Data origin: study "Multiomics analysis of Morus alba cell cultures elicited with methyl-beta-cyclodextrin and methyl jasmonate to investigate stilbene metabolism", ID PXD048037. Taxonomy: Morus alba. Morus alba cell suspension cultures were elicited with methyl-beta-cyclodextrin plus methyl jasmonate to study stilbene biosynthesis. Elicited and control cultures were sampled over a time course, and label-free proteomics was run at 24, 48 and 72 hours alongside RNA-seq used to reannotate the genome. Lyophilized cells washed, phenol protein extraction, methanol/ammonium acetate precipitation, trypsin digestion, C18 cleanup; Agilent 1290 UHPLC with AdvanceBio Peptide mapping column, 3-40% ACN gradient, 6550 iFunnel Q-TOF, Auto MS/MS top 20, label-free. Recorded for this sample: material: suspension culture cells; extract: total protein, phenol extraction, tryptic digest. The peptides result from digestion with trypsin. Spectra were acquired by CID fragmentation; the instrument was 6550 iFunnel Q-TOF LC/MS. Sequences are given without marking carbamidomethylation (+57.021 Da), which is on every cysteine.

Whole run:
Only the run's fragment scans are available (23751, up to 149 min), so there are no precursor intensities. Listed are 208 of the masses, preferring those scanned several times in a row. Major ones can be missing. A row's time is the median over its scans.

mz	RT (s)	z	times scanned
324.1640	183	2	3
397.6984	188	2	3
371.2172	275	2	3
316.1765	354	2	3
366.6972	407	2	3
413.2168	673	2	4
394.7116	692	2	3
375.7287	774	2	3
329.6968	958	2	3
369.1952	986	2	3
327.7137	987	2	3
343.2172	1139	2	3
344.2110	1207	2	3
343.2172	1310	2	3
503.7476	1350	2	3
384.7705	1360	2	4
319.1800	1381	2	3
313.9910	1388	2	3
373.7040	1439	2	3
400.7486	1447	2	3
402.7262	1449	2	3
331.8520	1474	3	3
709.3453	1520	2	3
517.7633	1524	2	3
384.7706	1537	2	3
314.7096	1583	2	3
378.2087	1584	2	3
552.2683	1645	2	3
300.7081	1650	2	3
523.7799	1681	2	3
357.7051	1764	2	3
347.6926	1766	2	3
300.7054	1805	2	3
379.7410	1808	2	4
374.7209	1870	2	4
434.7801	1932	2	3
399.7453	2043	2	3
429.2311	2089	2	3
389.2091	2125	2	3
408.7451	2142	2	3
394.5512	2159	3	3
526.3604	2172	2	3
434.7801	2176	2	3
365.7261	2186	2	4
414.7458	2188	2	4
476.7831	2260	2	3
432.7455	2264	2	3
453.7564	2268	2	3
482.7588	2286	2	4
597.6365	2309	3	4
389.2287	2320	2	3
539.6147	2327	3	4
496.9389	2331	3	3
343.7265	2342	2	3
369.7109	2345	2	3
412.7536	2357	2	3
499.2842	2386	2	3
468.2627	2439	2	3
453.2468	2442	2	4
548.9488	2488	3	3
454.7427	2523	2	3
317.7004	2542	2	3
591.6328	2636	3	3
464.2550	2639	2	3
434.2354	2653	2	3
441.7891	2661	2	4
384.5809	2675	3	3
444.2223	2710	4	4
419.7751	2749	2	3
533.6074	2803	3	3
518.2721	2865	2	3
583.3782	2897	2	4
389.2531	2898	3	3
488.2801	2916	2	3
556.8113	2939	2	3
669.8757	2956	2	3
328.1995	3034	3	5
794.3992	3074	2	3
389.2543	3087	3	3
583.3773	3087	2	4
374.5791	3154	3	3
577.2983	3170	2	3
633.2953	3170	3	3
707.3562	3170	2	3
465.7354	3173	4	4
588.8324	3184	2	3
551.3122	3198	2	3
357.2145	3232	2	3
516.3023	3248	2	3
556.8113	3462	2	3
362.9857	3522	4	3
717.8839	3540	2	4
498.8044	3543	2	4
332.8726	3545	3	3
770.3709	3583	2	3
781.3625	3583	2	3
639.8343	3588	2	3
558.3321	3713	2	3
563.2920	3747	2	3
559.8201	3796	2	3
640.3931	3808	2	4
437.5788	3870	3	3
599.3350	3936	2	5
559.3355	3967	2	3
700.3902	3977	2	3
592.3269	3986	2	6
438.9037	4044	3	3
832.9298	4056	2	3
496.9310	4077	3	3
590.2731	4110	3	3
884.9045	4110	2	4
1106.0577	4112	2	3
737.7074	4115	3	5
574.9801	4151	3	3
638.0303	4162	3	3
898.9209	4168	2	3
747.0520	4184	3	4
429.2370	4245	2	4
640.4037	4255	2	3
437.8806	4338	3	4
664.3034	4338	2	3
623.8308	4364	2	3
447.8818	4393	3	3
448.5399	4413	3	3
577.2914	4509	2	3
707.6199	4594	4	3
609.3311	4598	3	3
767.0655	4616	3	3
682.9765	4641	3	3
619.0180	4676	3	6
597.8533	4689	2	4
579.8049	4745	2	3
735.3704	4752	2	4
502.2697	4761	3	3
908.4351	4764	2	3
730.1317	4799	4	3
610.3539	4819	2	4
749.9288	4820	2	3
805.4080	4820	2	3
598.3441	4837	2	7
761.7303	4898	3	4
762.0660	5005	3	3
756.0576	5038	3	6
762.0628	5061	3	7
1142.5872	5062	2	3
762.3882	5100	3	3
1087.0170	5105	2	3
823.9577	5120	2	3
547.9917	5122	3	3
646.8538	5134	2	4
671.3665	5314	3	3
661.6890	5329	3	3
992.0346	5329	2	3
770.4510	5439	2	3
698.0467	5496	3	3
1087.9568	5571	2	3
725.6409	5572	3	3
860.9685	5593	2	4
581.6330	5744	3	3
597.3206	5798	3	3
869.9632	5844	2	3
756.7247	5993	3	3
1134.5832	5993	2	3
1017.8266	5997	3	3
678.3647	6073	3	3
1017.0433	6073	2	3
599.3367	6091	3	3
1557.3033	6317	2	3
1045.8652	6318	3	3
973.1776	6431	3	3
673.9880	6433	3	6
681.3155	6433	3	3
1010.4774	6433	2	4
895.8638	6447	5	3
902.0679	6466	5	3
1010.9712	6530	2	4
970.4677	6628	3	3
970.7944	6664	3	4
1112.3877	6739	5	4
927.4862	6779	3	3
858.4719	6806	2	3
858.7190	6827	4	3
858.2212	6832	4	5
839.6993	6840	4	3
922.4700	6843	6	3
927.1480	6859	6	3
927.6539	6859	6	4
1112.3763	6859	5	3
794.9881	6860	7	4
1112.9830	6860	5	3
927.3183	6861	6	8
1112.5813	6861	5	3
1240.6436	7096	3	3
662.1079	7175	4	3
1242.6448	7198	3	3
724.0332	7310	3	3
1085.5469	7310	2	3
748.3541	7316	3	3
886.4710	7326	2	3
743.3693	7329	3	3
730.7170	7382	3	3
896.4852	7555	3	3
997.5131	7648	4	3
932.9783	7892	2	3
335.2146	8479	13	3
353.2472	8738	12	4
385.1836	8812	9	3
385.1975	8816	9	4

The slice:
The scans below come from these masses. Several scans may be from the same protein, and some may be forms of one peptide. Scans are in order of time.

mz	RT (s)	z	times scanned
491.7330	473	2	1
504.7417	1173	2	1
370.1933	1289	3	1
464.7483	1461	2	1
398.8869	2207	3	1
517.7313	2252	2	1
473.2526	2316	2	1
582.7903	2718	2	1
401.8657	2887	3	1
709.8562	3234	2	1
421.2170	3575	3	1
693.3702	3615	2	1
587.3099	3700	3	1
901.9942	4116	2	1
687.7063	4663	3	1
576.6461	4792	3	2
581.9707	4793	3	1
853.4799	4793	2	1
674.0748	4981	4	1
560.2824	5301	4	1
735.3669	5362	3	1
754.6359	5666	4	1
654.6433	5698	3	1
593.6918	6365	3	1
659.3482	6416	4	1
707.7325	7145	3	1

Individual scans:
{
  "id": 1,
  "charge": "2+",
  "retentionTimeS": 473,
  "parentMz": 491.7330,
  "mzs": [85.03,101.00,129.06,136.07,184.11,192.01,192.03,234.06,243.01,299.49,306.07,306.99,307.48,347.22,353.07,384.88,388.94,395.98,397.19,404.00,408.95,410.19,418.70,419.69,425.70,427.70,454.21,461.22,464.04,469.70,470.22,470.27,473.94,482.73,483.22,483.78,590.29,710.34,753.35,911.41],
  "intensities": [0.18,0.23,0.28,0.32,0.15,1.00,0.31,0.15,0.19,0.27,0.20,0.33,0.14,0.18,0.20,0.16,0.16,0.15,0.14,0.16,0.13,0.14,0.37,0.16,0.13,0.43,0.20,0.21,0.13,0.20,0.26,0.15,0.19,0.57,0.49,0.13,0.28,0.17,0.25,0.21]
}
Peak labels: y4 = 590.29, y5 +Y = 753.35, y6++ +T = 427.70, y7 +G = 911.41, b2 +AG = 129.06, y6-H2O++ = 418.70, p-H2O++ = 482.73, p-NH3++ = 483.22
Likeliest peptide: AGTYDEK[+43.0058]R
Match probability: 90%

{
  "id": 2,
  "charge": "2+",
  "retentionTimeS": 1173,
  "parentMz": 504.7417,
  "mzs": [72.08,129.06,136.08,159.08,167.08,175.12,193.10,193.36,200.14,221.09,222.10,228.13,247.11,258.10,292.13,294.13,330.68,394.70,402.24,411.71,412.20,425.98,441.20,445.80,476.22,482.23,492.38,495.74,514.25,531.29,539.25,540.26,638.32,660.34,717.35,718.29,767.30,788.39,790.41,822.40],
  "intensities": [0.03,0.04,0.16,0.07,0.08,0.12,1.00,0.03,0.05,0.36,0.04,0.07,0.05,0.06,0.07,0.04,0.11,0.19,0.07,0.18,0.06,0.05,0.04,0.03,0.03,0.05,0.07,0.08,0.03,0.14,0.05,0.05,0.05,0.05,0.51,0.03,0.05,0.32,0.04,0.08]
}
Peak labels: y1 +R = 175.12, y3 +NI = 402.24, y4 +E = 531.29, y6 +GE = 717.35, y7 +A = 788.39, y7++ = 394.70, y8++ +Y = 476.22, b2 +GY = 221.09, b3 +A = 292.13, a2 = 193.10, Y immonium = 136.08
Likeliest peptide: GYAGEENIR
Match probability: 99%

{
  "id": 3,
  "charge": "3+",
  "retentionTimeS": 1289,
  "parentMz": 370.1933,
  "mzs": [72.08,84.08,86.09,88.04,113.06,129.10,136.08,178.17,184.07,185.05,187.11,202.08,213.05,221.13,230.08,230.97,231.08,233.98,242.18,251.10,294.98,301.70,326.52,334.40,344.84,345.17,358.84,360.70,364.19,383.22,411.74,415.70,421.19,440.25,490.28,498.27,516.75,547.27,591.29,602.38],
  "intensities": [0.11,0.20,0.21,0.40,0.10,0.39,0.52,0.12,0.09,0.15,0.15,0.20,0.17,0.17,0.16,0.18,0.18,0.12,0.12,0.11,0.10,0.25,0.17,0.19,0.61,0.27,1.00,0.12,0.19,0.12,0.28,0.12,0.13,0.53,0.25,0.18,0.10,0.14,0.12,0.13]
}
Peak labels: y5 = 602.38, y5++ = 301.70, y6++ +Y = 383.22, y7++ +G = 411.74, y8++ +G = 440.25, b2 +ND = 230.08, y1-H2O = 129.10, b2-NH3 = 213.05, a2 = 202.08, p-H2O+++ = 364.19, V immonium = 72.08, L/I immonium = 86.09, D immonium = 88.04, Y immonium = 136.08
Likeliest peptide: NDGGYDVIKK
Match probability: 90%

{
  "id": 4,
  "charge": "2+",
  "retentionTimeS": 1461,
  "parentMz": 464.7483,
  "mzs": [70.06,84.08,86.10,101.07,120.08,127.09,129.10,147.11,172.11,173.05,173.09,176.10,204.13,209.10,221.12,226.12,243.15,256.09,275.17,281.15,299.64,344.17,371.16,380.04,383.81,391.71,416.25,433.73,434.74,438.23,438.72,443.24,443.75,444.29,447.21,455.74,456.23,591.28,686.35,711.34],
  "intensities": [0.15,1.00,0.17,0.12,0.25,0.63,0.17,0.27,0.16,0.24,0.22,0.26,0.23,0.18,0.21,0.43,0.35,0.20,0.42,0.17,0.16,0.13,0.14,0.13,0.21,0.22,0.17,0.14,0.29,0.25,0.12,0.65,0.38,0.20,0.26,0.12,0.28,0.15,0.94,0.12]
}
Peak labels: y1 +K = 147.11, y2 +G = 204.13, y3 +A = 275.17, y4 +Y = 438.23, y6 +TF = 686.35, b2 +AK[+43.0058] = 243.15, y1-H2O = 129.10, b2-NH3 = 226.12, p-H2O++ = 455.74, p-NH3++ = 456.23, K-NH3 immonium = 84.08, F immonium = 120.08
Likeliest peptide: AK[+43.0058]TFYAGK
Match probability: 90%

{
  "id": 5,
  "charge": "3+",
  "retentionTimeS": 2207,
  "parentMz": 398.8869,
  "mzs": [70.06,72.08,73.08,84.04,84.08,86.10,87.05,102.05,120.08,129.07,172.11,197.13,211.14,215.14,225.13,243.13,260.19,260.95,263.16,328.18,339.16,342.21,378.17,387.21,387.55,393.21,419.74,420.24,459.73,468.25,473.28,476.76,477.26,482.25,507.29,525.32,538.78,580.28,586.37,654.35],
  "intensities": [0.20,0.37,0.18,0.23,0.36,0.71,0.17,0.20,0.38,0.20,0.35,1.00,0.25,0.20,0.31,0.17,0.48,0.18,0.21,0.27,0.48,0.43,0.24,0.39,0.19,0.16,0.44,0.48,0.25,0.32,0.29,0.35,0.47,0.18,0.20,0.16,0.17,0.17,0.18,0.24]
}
Peak labels: y2 +IK = 260.19, y4 +QH = 525.32, y4++ = 263.16, y5 +E = 654.35, y7++ +AL = 419.74, y8++ +N = 476.76, b2 +EI = 243.13, y8-NH3++ = 468.25, b3-H2O = 339.16, a1 = 102.05, a2 = 215.14, p-NH3+++ = 393.21, E-H2O immonium = 84.04, K-NH3 immonium = 84.08, L/I immonium = 86.10, N immonium = 87.05
Likeliest peptide: EINALEQHIK
Match probability: 98%

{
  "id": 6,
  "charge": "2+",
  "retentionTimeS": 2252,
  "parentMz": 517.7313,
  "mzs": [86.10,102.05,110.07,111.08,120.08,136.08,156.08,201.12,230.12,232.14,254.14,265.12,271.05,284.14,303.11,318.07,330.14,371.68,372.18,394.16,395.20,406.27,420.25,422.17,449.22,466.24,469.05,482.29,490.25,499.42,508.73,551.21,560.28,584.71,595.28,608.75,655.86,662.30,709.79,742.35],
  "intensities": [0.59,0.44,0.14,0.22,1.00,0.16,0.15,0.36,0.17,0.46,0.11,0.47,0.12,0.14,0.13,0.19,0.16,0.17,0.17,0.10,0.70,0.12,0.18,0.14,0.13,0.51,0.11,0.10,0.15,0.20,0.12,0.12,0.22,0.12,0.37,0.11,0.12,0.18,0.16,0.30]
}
Peak labels: y2 +GR = 232.14, y3 +Y = 395.20, y4 +A = 466.24, y5 +E = 595.28, y6 +F = 742.35, b4-H2O = 551.21, a1 = 102.05, a2 = 265.12, p-H2O++ = 508.73, F immonium = 120.08, Y immonium = 136.08
Likeliest peptide: EYFEAYGR
Match probability: 99%

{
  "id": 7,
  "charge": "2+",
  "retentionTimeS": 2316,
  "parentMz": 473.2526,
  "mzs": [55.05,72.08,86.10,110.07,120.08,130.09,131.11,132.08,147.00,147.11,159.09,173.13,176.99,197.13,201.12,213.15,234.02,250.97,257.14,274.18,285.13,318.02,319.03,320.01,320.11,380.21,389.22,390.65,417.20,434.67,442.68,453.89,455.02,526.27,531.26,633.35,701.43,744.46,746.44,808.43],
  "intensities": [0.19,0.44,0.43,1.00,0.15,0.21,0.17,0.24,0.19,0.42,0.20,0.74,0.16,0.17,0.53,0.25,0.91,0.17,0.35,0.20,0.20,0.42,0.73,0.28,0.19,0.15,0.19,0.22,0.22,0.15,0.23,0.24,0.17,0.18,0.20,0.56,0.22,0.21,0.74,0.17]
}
Peak labels: y1 +K = 147.11, y6 = 808.43, b2 +HF = 285.13, b4 +LQ = 526.27, y1-NH3 = 130.09, y4-NH3 = 531.26, b3-H2O = 380.21, a2 = 257.14, internal-FLQ = 389.22, L/I immonium = 86.10, H immonium = 110.07, F immonium = 120.08
Likeliest peptide: HFLQSWK
Match probability: 95%

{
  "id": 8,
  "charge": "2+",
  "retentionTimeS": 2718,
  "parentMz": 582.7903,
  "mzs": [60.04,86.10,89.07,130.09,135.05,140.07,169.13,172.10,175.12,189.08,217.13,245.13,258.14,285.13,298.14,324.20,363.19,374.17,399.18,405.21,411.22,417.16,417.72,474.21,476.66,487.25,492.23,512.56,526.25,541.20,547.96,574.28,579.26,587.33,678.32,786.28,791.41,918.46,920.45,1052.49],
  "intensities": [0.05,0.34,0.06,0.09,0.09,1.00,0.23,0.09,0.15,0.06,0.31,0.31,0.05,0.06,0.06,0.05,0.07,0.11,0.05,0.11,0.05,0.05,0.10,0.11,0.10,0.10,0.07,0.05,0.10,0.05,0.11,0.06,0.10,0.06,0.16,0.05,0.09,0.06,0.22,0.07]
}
Peak labels: y3 +SEK = 363.19, y4 +E = 492.23, y5 +S = 579.26, y6 +V = 678.32, y7 +L = 791.41, y8 +E = 920.45, y9++ +M = 526.25, b2 +LM = 245.13, b3 +E = 374.17, b4 +L = 487.25, y1-NH3 = 130.09, y2-H2O = 258.14, a2 = 217.13, p-NH3++ = 574.28, L/I immonium = 86.10
Likeliest peptide: LMELVSESEK
Match probability: 90%

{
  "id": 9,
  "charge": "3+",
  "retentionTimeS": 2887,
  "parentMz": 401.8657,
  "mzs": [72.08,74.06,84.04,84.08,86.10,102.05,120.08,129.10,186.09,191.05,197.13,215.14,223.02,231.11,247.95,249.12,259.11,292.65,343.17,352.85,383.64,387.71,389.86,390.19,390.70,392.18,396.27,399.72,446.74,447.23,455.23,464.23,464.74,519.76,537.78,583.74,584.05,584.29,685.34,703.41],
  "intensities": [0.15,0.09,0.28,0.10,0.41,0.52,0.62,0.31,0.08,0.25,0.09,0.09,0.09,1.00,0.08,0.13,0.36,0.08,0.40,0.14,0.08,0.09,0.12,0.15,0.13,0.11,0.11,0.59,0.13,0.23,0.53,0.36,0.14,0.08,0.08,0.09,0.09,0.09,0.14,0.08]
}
Peak labels: y3 +NWK = 447.23, y4 +H = 584.29, y4++ = 292.65, y5 +T = 685.34, y5++ = 343.17, y6++ +L = 399.72, y7++ +E = 464.23, y8++ +F = 537.78, y6-H2O++ = 390.70, y7-H2O++ = 455.23, b2-H2O = 259.11, a1 = 102.05, a2 = 249.12, internal-LT-H2O = 197.13, internal-LT = 215.14, E-H2O immonium = 84.04, K-NH3 immonium = 84.08, L/I immonium = 86.10, F immonium = 120.08
Likeliest peptide: EFELTHNWK
Match probability: 99%

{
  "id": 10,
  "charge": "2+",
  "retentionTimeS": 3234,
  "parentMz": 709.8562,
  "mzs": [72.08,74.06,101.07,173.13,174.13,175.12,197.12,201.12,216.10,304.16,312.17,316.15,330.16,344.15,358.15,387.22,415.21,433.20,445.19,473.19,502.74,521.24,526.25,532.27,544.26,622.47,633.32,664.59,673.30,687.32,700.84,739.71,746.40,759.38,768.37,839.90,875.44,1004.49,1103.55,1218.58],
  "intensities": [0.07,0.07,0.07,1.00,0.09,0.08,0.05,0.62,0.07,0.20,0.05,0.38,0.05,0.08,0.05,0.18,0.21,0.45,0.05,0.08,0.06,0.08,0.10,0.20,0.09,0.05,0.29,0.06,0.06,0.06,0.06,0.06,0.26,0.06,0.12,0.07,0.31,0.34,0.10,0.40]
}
Peak labels: y1 +R = 175.12, y2 +E = 304.16, y3 +E = 433.20, y4 +V = 532.27, y5 +T = 633.32, y6 +L = 746.40, y7 +E = 875.44, y8 +E = 1004.49, y8++ = 502.74, y9 +V = 1103.55, y10 +D = 1218.58, b2 +TV = 201.12, b3 +D = 316.15, b4 +V = 415.21, b5 +E = 544.26, b6 +E = 673.30, b5-H2O = 526.25, b7-H2O = 768.37, a2 = 173.13, a4 = 387.22, p-H2O++ = 700.84, internal-TVE = 330.16, internal-DVE = 344.15, internal-DVEE = 473.19, V immonium = 72.08
Likeliest peptide: TVDVEELTVEER
Match probability: 99%

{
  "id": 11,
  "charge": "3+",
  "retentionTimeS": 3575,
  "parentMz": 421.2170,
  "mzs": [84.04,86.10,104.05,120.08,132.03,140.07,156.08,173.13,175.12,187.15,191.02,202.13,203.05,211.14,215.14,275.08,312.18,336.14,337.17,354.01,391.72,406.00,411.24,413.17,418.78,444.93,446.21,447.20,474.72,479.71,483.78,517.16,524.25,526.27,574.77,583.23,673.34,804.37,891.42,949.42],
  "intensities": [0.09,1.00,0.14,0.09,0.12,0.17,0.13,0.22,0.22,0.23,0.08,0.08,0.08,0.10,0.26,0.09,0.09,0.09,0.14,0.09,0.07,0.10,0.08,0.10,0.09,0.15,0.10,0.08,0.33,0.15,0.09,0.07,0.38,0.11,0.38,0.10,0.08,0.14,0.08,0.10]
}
Peak labels: y1 +R = 175.12, y2 +H = 312.18, y3 +V = 411.24, y4 +D = 526.27, y5 +F = 673.34, y5++ = 337.17, y6 +M = 804.37, y7 +S = 891.42, y7++ = 446.21, y8++ +G = 474.72, y9++ +V = 524.25, y10++ +T = 574.77, b2 +IT = 215.14, a2 = 187.15, L/I immonium = 86.10, M immonium = 104.05, F immonium = 120.08
Likeliest peptide: ITVGSMFDVHR
Match probability: 99%

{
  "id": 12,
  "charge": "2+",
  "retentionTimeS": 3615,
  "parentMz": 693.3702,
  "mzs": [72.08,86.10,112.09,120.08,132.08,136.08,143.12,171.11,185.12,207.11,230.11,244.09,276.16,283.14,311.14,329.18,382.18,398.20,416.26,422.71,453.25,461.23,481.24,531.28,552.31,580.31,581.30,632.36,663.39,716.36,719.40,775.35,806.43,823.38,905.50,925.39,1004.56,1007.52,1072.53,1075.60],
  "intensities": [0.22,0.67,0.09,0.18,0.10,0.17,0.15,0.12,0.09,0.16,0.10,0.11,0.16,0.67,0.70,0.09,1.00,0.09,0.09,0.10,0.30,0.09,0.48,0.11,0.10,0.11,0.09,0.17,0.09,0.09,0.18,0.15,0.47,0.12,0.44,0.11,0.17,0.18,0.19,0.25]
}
Peak labels: -
Likeliest peptide: no peptide assigned

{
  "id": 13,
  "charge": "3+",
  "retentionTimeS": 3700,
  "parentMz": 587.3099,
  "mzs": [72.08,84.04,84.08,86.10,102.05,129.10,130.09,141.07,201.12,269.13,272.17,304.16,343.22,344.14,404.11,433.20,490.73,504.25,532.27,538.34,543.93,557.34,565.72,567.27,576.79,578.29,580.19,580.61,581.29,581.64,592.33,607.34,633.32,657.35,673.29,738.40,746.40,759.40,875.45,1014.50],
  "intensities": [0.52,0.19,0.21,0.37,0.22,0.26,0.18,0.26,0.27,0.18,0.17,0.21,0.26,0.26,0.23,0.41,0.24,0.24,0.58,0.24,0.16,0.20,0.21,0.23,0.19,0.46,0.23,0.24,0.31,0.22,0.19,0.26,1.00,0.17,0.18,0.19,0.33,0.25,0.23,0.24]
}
Against scan 10, the neutral mass is about 341.21 Da heavier. Shared peaks include scan 10's y2, y3, y4, y5, y6 and y7. Shifted by that mass: that scan's b3 to 657.35 (b6 here), b6 to 1014.50 (b9 here).
Peak labels: y2 +ER = 304.16, y3 +E = 433.20, y4 +V = 532.27, y5 +T = 633.32, y6 +L = 746.40, y7 +E = 875.45, b6 = 657.35, b9 +VEE = 1014.50, V immonium = 72.08, E-H2O immonium = 84.04, L/I immonium = 86.10, E immonium = 102.05
Likeliest peptide: VAK[+43.0058]TVDVEELTVEER
Match probability: 60%
Close rivals: [+43.0058]-VAKTVDVEELTVEER (30%); anything else (10%)
Positional isomers that this scan does not fully resolve.

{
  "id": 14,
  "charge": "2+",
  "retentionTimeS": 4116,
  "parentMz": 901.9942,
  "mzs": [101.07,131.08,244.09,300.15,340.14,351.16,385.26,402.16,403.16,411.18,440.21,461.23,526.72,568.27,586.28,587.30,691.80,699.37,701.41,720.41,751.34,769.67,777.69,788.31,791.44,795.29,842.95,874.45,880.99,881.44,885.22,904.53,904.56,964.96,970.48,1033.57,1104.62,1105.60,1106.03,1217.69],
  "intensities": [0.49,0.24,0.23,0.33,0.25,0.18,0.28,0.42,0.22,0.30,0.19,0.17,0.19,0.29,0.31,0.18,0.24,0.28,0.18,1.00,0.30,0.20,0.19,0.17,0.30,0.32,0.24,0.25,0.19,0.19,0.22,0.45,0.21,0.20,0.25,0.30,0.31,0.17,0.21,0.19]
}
Peak labels: y3 +PIR = 385.26, y6 +PTH = 720.41, y7 +A = 791.44, y8 +L = 904.53, y9 +E = 1033.57, y10 +A = 1104.62, y11 +L = 1217.69, y13++ +IA = 701.41, b4 = 402.16, b6 +IA = 586.28, b7 +L = 699.37, b6-H2O = 568.27, b9-H2O = 881.44, a2 = 131.08, internal-DIA = 300.15, Q immonium = 101.07
Likeliest peptide: SAQDIALAELAPTHPIR
Match probability: 99%

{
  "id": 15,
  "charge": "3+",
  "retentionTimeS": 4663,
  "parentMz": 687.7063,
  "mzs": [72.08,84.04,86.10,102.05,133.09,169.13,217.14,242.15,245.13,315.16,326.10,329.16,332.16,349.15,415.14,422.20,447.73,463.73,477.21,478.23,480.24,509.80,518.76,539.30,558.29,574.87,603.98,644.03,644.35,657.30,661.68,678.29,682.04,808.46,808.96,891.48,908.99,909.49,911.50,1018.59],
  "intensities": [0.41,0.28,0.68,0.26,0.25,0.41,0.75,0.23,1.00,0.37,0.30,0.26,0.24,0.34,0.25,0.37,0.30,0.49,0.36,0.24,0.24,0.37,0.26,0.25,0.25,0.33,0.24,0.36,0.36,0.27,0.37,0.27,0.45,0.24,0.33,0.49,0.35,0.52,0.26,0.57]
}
Peak labels: y7 = 808.46, y9 +PI = 1018.59, y9++ = 509.80, y17++ = 908.99, b2 +MI = 245.13, a2 = 217.14, p-NH3+++ = 682.04, V immonium = 72.08, E-H2O immonium = 84.04, L/I immonium = 86.10, E immonium = 102.05, y17++ 13C = 909.49
Likeliest peptide: MISNPVNSTVPIASEVFKK
Match probability: 60%
Close rivals: anything else (40%)

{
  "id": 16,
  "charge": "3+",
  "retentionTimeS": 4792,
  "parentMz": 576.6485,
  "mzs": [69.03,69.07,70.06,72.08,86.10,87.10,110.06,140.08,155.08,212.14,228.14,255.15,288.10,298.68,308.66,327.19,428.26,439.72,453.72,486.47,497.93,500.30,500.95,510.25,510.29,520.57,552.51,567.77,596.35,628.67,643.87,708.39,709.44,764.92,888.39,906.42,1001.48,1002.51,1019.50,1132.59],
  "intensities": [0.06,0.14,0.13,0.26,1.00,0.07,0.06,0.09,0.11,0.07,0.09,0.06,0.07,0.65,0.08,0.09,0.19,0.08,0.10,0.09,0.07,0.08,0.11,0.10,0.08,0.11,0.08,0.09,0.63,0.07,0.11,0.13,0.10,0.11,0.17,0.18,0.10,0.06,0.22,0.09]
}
Peak labels: y4 = 428.26, y6 +PA = 596.35, y6++ = 298.68, y7 +I = 709.44, b9 = 906.42, b10 +I = 1019.50, b11 +I = 1132.59, y2-NH3 = 255.15, b10-H2O = 1001.48, internal-AGV = 228.14, P immonium = 70.06, V immonium = 72.08, L/I immonium = 86.10, L/I immonium 13C = 87.10
Likeliest peptide: EALEGADVVIIPAGVPR plus a sodium ion in place of a proton (+21.982 Da), site not determined
Match probability: 40%
Close rivals: anything else (60%)

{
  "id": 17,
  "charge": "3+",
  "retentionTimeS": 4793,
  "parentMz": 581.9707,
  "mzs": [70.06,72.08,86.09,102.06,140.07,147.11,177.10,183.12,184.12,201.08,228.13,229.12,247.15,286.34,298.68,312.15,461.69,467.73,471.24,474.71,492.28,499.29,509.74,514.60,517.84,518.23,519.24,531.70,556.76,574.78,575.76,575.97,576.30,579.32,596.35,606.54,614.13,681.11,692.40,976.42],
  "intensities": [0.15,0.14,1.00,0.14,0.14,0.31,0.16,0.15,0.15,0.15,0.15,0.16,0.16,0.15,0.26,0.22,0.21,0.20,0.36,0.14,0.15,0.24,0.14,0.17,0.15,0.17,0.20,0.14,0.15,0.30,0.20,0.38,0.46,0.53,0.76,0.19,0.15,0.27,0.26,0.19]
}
Peak labels: -
Likeliest peptide: no peptide assigned

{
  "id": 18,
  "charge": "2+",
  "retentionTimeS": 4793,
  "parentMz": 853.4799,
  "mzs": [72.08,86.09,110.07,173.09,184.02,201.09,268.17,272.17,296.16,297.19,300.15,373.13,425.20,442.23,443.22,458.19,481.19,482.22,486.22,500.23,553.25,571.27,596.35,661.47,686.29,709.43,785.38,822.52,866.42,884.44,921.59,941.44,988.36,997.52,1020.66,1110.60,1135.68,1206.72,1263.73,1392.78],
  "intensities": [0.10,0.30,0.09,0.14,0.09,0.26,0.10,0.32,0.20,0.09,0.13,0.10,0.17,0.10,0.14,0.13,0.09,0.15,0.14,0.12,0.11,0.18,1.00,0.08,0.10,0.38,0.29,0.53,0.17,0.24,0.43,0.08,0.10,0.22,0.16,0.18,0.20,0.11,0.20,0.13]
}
Peak labels: y2 +PR = 272.17, y6 = 596.35, y7 +I = 709.43, y8 +I = 822.52, y9 +V = 921.59, y10 +V = 1020.66, y11 +D = 1135.68, y12 +A = 1206.72, y13 +G = 1263.73, y14 +E = 1392.78, b2 +EA = 201.09, b4 +LE = 443.22, b5 +G = 500.23, b6 +A = 571.27, b7 +D = 686.29, b8 +V = 785.38, b9 +V = 884.44, b10 +I = 997.52, b11 +I = 1110.60, b3-H2O = 296.16, b4-H2O = 425.20, b5-H2O = 482.22, b9-H2O = 866.42, a2 = 173.09, internal-LEG = 300.15, V immonium = 72.08, L/I immonium = 86.09
Likeliest peptide: EALEGADVVIIPAGVPR
Match probability: 99%

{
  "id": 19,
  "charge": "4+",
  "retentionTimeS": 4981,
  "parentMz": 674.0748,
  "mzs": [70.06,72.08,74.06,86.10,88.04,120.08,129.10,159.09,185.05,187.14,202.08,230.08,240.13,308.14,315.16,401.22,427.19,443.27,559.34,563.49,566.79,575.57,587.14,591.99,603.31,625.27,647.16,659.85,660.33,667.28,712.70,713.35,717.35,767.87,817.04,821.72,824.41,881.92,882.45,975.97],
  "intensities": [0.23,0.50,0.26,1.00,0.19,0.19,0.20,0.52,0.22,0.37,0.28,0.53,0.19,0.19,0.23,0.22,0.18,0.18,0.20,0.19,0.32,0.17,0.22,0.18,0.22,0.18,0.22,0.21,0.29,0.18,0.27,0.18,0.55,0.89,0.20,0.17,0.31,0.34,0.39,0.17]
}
Peak labels: y10++ = 566.79, y12++ +DA = 659.85, y13++ +D = 717.35, y14++ +T = 767.87, y15++ +I = 824.41, y16++ +D = 881.92, y18++ +TS = 975.97, b2 +DN = 230.08, y4-H2O = 443.27, b4-NH3 = 427.19, a1 = 88.04, a2 = 202.08, a3 = 315.16, internal-TLW = 401.22, T immonium = 74.06, L/I immonium = 86.10, W immonium = 159.09
Likeliest peptide: DNLTLWTSDITDDAGDEIKEASKR
Match probability: 90%

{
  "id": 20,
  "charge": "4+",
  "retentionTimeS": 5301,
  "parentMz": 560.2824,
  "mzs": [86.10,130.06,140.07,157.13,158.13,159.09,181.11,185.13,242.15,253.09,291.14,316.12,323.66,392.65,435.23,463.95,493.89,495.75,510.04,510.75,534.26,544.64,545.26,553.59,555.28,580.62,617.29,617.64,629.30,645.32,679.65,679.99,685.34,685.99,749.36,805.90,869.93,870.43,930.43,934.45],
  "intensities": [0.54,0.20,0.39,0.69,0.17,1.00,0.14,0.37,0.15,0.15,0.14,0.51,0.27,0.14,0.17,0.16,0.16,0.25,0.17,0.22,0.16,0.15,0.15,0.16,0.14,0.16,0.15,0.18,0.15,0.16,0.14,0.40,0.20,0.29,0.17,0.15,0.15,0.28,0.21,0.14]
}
Peak labels: -
Likeliest peptide: unassigned

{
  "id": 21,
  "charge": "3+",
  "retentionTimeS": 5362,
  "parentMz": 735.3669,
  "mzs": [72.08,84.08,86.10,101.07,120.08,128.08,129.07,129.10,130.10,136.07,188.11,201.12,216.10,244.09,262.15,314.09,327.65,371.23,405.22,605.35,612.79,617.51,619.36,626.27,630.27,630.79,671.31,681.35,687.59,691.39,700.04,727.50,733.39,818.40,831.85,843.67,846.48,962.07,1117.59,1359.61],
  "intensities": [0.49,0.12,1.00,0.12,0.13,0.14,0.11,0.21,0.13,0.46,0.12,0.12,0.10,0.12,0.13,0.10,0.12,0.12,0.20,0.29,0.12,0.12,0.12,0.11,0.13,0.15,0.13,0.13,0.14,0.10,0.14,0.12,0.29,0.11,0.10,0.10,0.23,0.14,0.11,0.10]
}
Peak labels: y3 +VMR = 405.22, y6 +QTV = 733.39, y7 +L = 846.48, y10 +GDV = 1117.59, b3 +LKE = 371.23, b5 +YF = 681.35, b10++ = 630.27, b11-NH3++ = 671.31, internal-TV = 201.12, V immonium = 72.08, K-NH3 immonium = 84.08, L/I immonium = 86.10, Q immonium = 101.07, F immonium = 120.08, Y immonium = 136.07
Likeliest peptide: LKEYFENYGDVLQTVVMR
Match probability: 90%

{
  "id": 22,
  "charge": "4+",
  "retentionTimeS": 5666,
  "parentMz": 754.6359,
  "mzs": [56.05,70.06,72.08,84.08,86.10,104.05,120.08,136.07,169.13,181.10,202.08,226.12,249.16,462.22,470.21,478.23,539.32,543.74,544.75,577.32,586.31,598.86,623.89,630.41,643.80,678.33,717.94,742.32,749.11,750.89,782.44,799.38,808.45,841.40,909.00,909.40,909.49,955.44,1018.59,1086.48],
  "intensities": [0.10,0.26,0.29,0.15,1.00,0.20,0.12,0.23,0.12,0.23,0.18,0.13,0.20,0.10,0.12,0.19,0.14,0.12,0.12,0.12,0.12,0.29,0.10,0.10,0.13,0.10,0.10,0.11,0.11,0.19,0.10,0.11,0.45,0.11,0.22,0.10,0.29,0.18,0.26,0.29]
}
Peak labels: y7 = 808.45, y9 +PI = 1018.59, y16+++ = 577.32, y17++ +S = 909.00, b6 = 742.32, b7 +V = 841.40, b8 +N = 955.44, b8++ = 478.23, b9 +M = 1086.48, b9++ = 543.74, b11++ +IS = 643.80, internal-SN = 202.08, P immonium = 70.06, V immonium = 72.08, L/I immonium = 86.10, M immonium = 104.05, F immonium = 120.08, Y immonium = 136.07
Likeliest peptide: YCPHALVNMISNPVNSTVPIASEVFKK
Match probability: 90%

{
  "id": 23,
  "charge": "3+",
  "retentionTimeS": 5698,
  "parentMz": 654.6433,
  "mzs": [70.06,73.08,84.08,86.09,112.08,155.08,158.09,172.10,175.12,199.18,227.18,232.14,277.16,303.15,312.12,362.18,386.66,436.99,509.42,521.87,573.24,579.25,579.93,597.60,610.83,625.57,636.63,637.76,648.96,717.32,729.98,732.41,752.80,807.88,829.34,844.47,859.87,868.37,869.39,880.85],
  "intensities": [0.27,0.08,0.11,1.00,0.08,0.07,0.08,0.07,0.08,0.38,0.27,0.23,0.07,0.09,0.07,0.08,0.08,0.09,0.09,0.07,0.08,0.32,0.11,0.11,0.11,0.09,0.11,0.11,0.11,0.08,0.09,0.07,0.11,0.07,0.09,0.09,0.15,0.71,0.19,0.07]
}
Peak labels: -
Likeliest peptide: no confident match

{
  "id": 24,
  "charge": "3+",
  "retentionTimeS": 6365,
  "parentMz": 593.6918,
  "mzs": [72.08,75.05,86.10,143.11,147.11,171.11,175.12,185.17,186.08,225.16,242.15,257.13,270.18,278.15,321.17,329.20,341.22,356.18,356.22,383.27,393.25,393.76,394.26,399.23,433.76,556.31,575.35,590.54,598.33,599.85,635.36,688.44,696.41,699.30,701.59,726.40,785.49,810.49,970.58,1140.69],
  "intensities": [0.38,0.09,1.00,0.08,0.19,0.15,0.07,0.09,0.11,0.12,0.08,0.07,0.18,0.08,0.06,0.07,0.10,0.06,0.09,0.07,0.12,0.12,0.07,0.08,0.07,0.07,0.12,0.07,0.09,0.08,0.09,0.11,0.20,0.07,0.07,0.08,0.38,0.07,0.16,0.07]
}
Peak labels: y1 +K = 147.11, y2 +M = 278.15, y6 = 688.44, y7 +P = 785.49, y7++ = 393.25, y9 +GQ = 970.58, y11 +GI = 1140.69, b2 +VA = 171.11, b3 +V = 270.18, b4 +L = 383.27, b9 = 696.41, internal-LGA = 242.15, internal-AVLG = 341.22, V immonium = 72.08, L/I immonium = 86.10
Likeliest peptide: VAVLGAAGGIGQPLALLMK
Match probability: 99%

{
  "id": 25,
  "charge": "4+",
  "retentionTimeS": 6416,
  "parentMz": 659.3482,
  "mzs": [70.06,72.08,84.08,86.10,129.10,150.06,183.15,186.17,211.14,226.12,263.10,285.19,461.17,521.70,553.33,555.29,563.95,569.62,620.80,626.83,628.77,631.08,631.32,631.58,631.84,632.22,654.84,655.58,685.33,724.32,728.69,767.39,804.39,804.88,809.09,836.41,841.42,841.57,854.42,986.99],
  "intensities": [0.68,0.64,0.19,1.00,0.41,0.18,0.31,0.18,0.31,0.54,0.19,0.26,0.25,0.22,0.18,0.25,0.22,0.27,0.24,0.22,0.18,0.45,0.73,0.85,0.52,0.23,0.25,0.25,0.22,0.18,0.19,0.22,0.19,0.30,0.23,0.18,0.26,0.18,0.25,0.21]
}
Peak labels: y5 = 685.33, y12++ = 804.39, y13+++ +V = 569.62, b2 +IP = 211.14, b5 +QLT = 553.33, y1-H2O = 129.10, a2 = 183.15, p-H2O++++ = 654.84, P immonium = 70.06, V immonium = 72.08, K-NH3 immonium = 84.08, L/I immonium = 86.10
Likeliest peptide: IPQLTFDLVFEKEFELTHNWK
Match probability: 90%

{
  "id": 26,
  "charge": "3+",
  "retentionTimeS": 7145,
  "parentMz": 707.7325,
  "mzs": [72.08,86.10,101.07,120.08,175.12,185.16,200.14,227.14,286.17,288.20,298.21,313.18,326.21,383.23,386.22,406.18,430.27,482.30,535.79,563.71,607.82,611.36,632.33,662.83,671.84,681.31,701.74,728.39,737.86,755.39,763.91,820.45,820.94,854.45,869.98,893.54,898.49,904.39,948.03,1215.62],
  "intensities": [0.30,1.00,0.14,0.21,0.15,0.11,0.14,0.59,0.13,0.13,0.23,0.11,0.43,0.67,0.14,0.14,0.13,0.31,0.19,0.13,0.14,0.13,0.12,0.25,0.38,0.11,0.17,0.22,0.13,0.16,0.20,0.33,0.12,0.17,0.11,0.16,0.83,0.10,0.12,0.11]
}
Peak labels: y1 +R = 175.12, y2 +L = 288.20, y4 +AA = 430.27, y9++ = 535.79, y11++ +GS = 607.82, y12++ +Q = 671.84, y13++ +L = 728.39, y14++ +A = 763.91, y15++ +L = 820.45, y16++ +V = 869.98, y17++ +G = 898.49, y18++ +V = 948.03, b2 +[+42.0106]-AL = 227.14, b3 +V = 326.21, b4 +G = 383.23, b5 +V = 482.30, y12-H2O++ = 662.83, y14-NH3++ = 755.39, a3 = 298.21, p-H2O+++ = 701.74, V immonium = 72.08, L/I immonium = 86.10, Q immonium = 101.07, F immonium = 120.08
Likeliest peptide: [+42.0106]-ALVGVLALQGSFNEHIAALR
Match probability: 99%

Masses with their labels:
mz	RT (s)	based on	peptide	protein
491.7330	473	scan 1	AGTYDEK[+43.0058]R	Malate dehydrogenase (W9S9W9)
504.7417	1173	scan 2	GYAGEENIR	Malate dehydrogenase (W9S9W9)
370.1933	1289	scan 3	NDGGYDVIKK	Glutamine synthetase (W9SA98)
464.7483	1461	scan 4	AK[+43.0058]TFYAGK	Malate dehydrogenase (W9S9W9)
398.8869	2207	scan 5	EINALEQHIK	a variant or close relative of UDP-arabinopyranose mutase (W9QXM6)
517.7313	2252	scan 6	EYFEAYGR	Uncharacterized RNA-binding protein (W9S372)
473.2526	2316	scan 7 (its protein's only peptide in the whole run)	HFLQSWK	4,5-DOPA dioxygenase extradiol-like protein (W9QMN9) (rests on one peptide)
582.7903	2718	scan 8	LMELVSESEK	Uncharacterized protein (W9QQG0)
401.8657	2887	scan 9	EFELTHNWK	Histone deacetylase HDT1 (W9R3F0)
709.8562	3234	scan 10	TVDVEELTVEER	14-3-3 protein 4 (W9RXJ7)
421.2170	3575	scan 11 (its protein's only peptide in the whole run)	ITVGSMFDVHR	Nuclear pore complex protein (W9RYG0) (rests on one peptide)
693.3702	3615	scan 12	unknown	-
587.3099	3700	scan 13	VAK[+43.0058]TVDVEELTVEER (site uncertain)	14-3-3 protein 4 (W9RXJ7)
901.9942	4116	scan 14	SAQDIALAELAPTHPIR	14-3-3 protein 4 (W9RXJ7)
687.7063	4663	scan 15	MISNPVNSTVPIASEVFKK (uncertain)	Malate dehydrogenase (W9S9W9), if the peptide is right
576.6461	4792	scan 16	EALEGADVVIIPAGVPR, carrying a sodium ion in place of a proton (+21.982 Da) at an undetermined site (only a guess)	Malate dehydrogenase (W9S9W9), if the peptide is right
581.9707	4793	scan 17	unknown	-
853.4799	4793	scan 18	EALEGADVVIIPAGVPR	Malate dehydrogenase (W9S9W9)
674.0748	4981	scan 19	DNLTLWTSDITDDAGDEIKEASKR	14-3-3 protein 4 (W9RXJ7)
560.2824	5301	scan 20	unknown	-
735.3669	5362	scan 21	LKEYFENYGDVLQTVVMR	Uncharacterized RNA-binding protein (W9S372)
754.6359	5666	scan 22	YCPHALVNMISNPVNSTVPIASEVFKK	Malate dehydrogenase (W9S9W9)
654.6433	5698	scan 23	unknown	-
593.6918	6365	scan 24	VAVLGAAGGIGQPLALLMK	Malate dehydrogenase (W9S9W9)
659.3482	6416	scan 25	IPQLTFDLVFEKEFELTHNWK	Histone deacetylase HDT1 (W9R3F0)
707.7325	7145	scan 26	[+42.0106]-ALVGVLALQGSFNEHIAALR	glutaminase (W9RH61)

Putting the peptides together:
- Scans 1, 2, 4, 18, 22 and 24: 6 peptides of Malate dehydrogenase (L484_018688, W9S9W9, Morus notabilis). These scans cover residues 39-57, 91-116, 143-177 and 189-196 of its 349 residues. Scans 15 and 16 may belong here too.
- Scans 6 and 21: 2 peptides of Uncharacterized RNA-binding protein (L484_003718, W9S372, Morus notabilis). These scans cover residues 22-39 and 128-135 of its 450 residues.
- Scans 9 and 25: 2 peptides of Histone deacetylase HDT1 (L484_003291, W9R3F0, Morus notabilis). These scans cover residues 63-83 of its 291 residues.
- Scans 10, 13, 14 and 19: 4 peptides of 14-3-3 protein 4 (L484_008661, W9RXJ7, Morus notabilis). These scans cover residues 133-147, 259-275 and 331-354 of its 739 residues.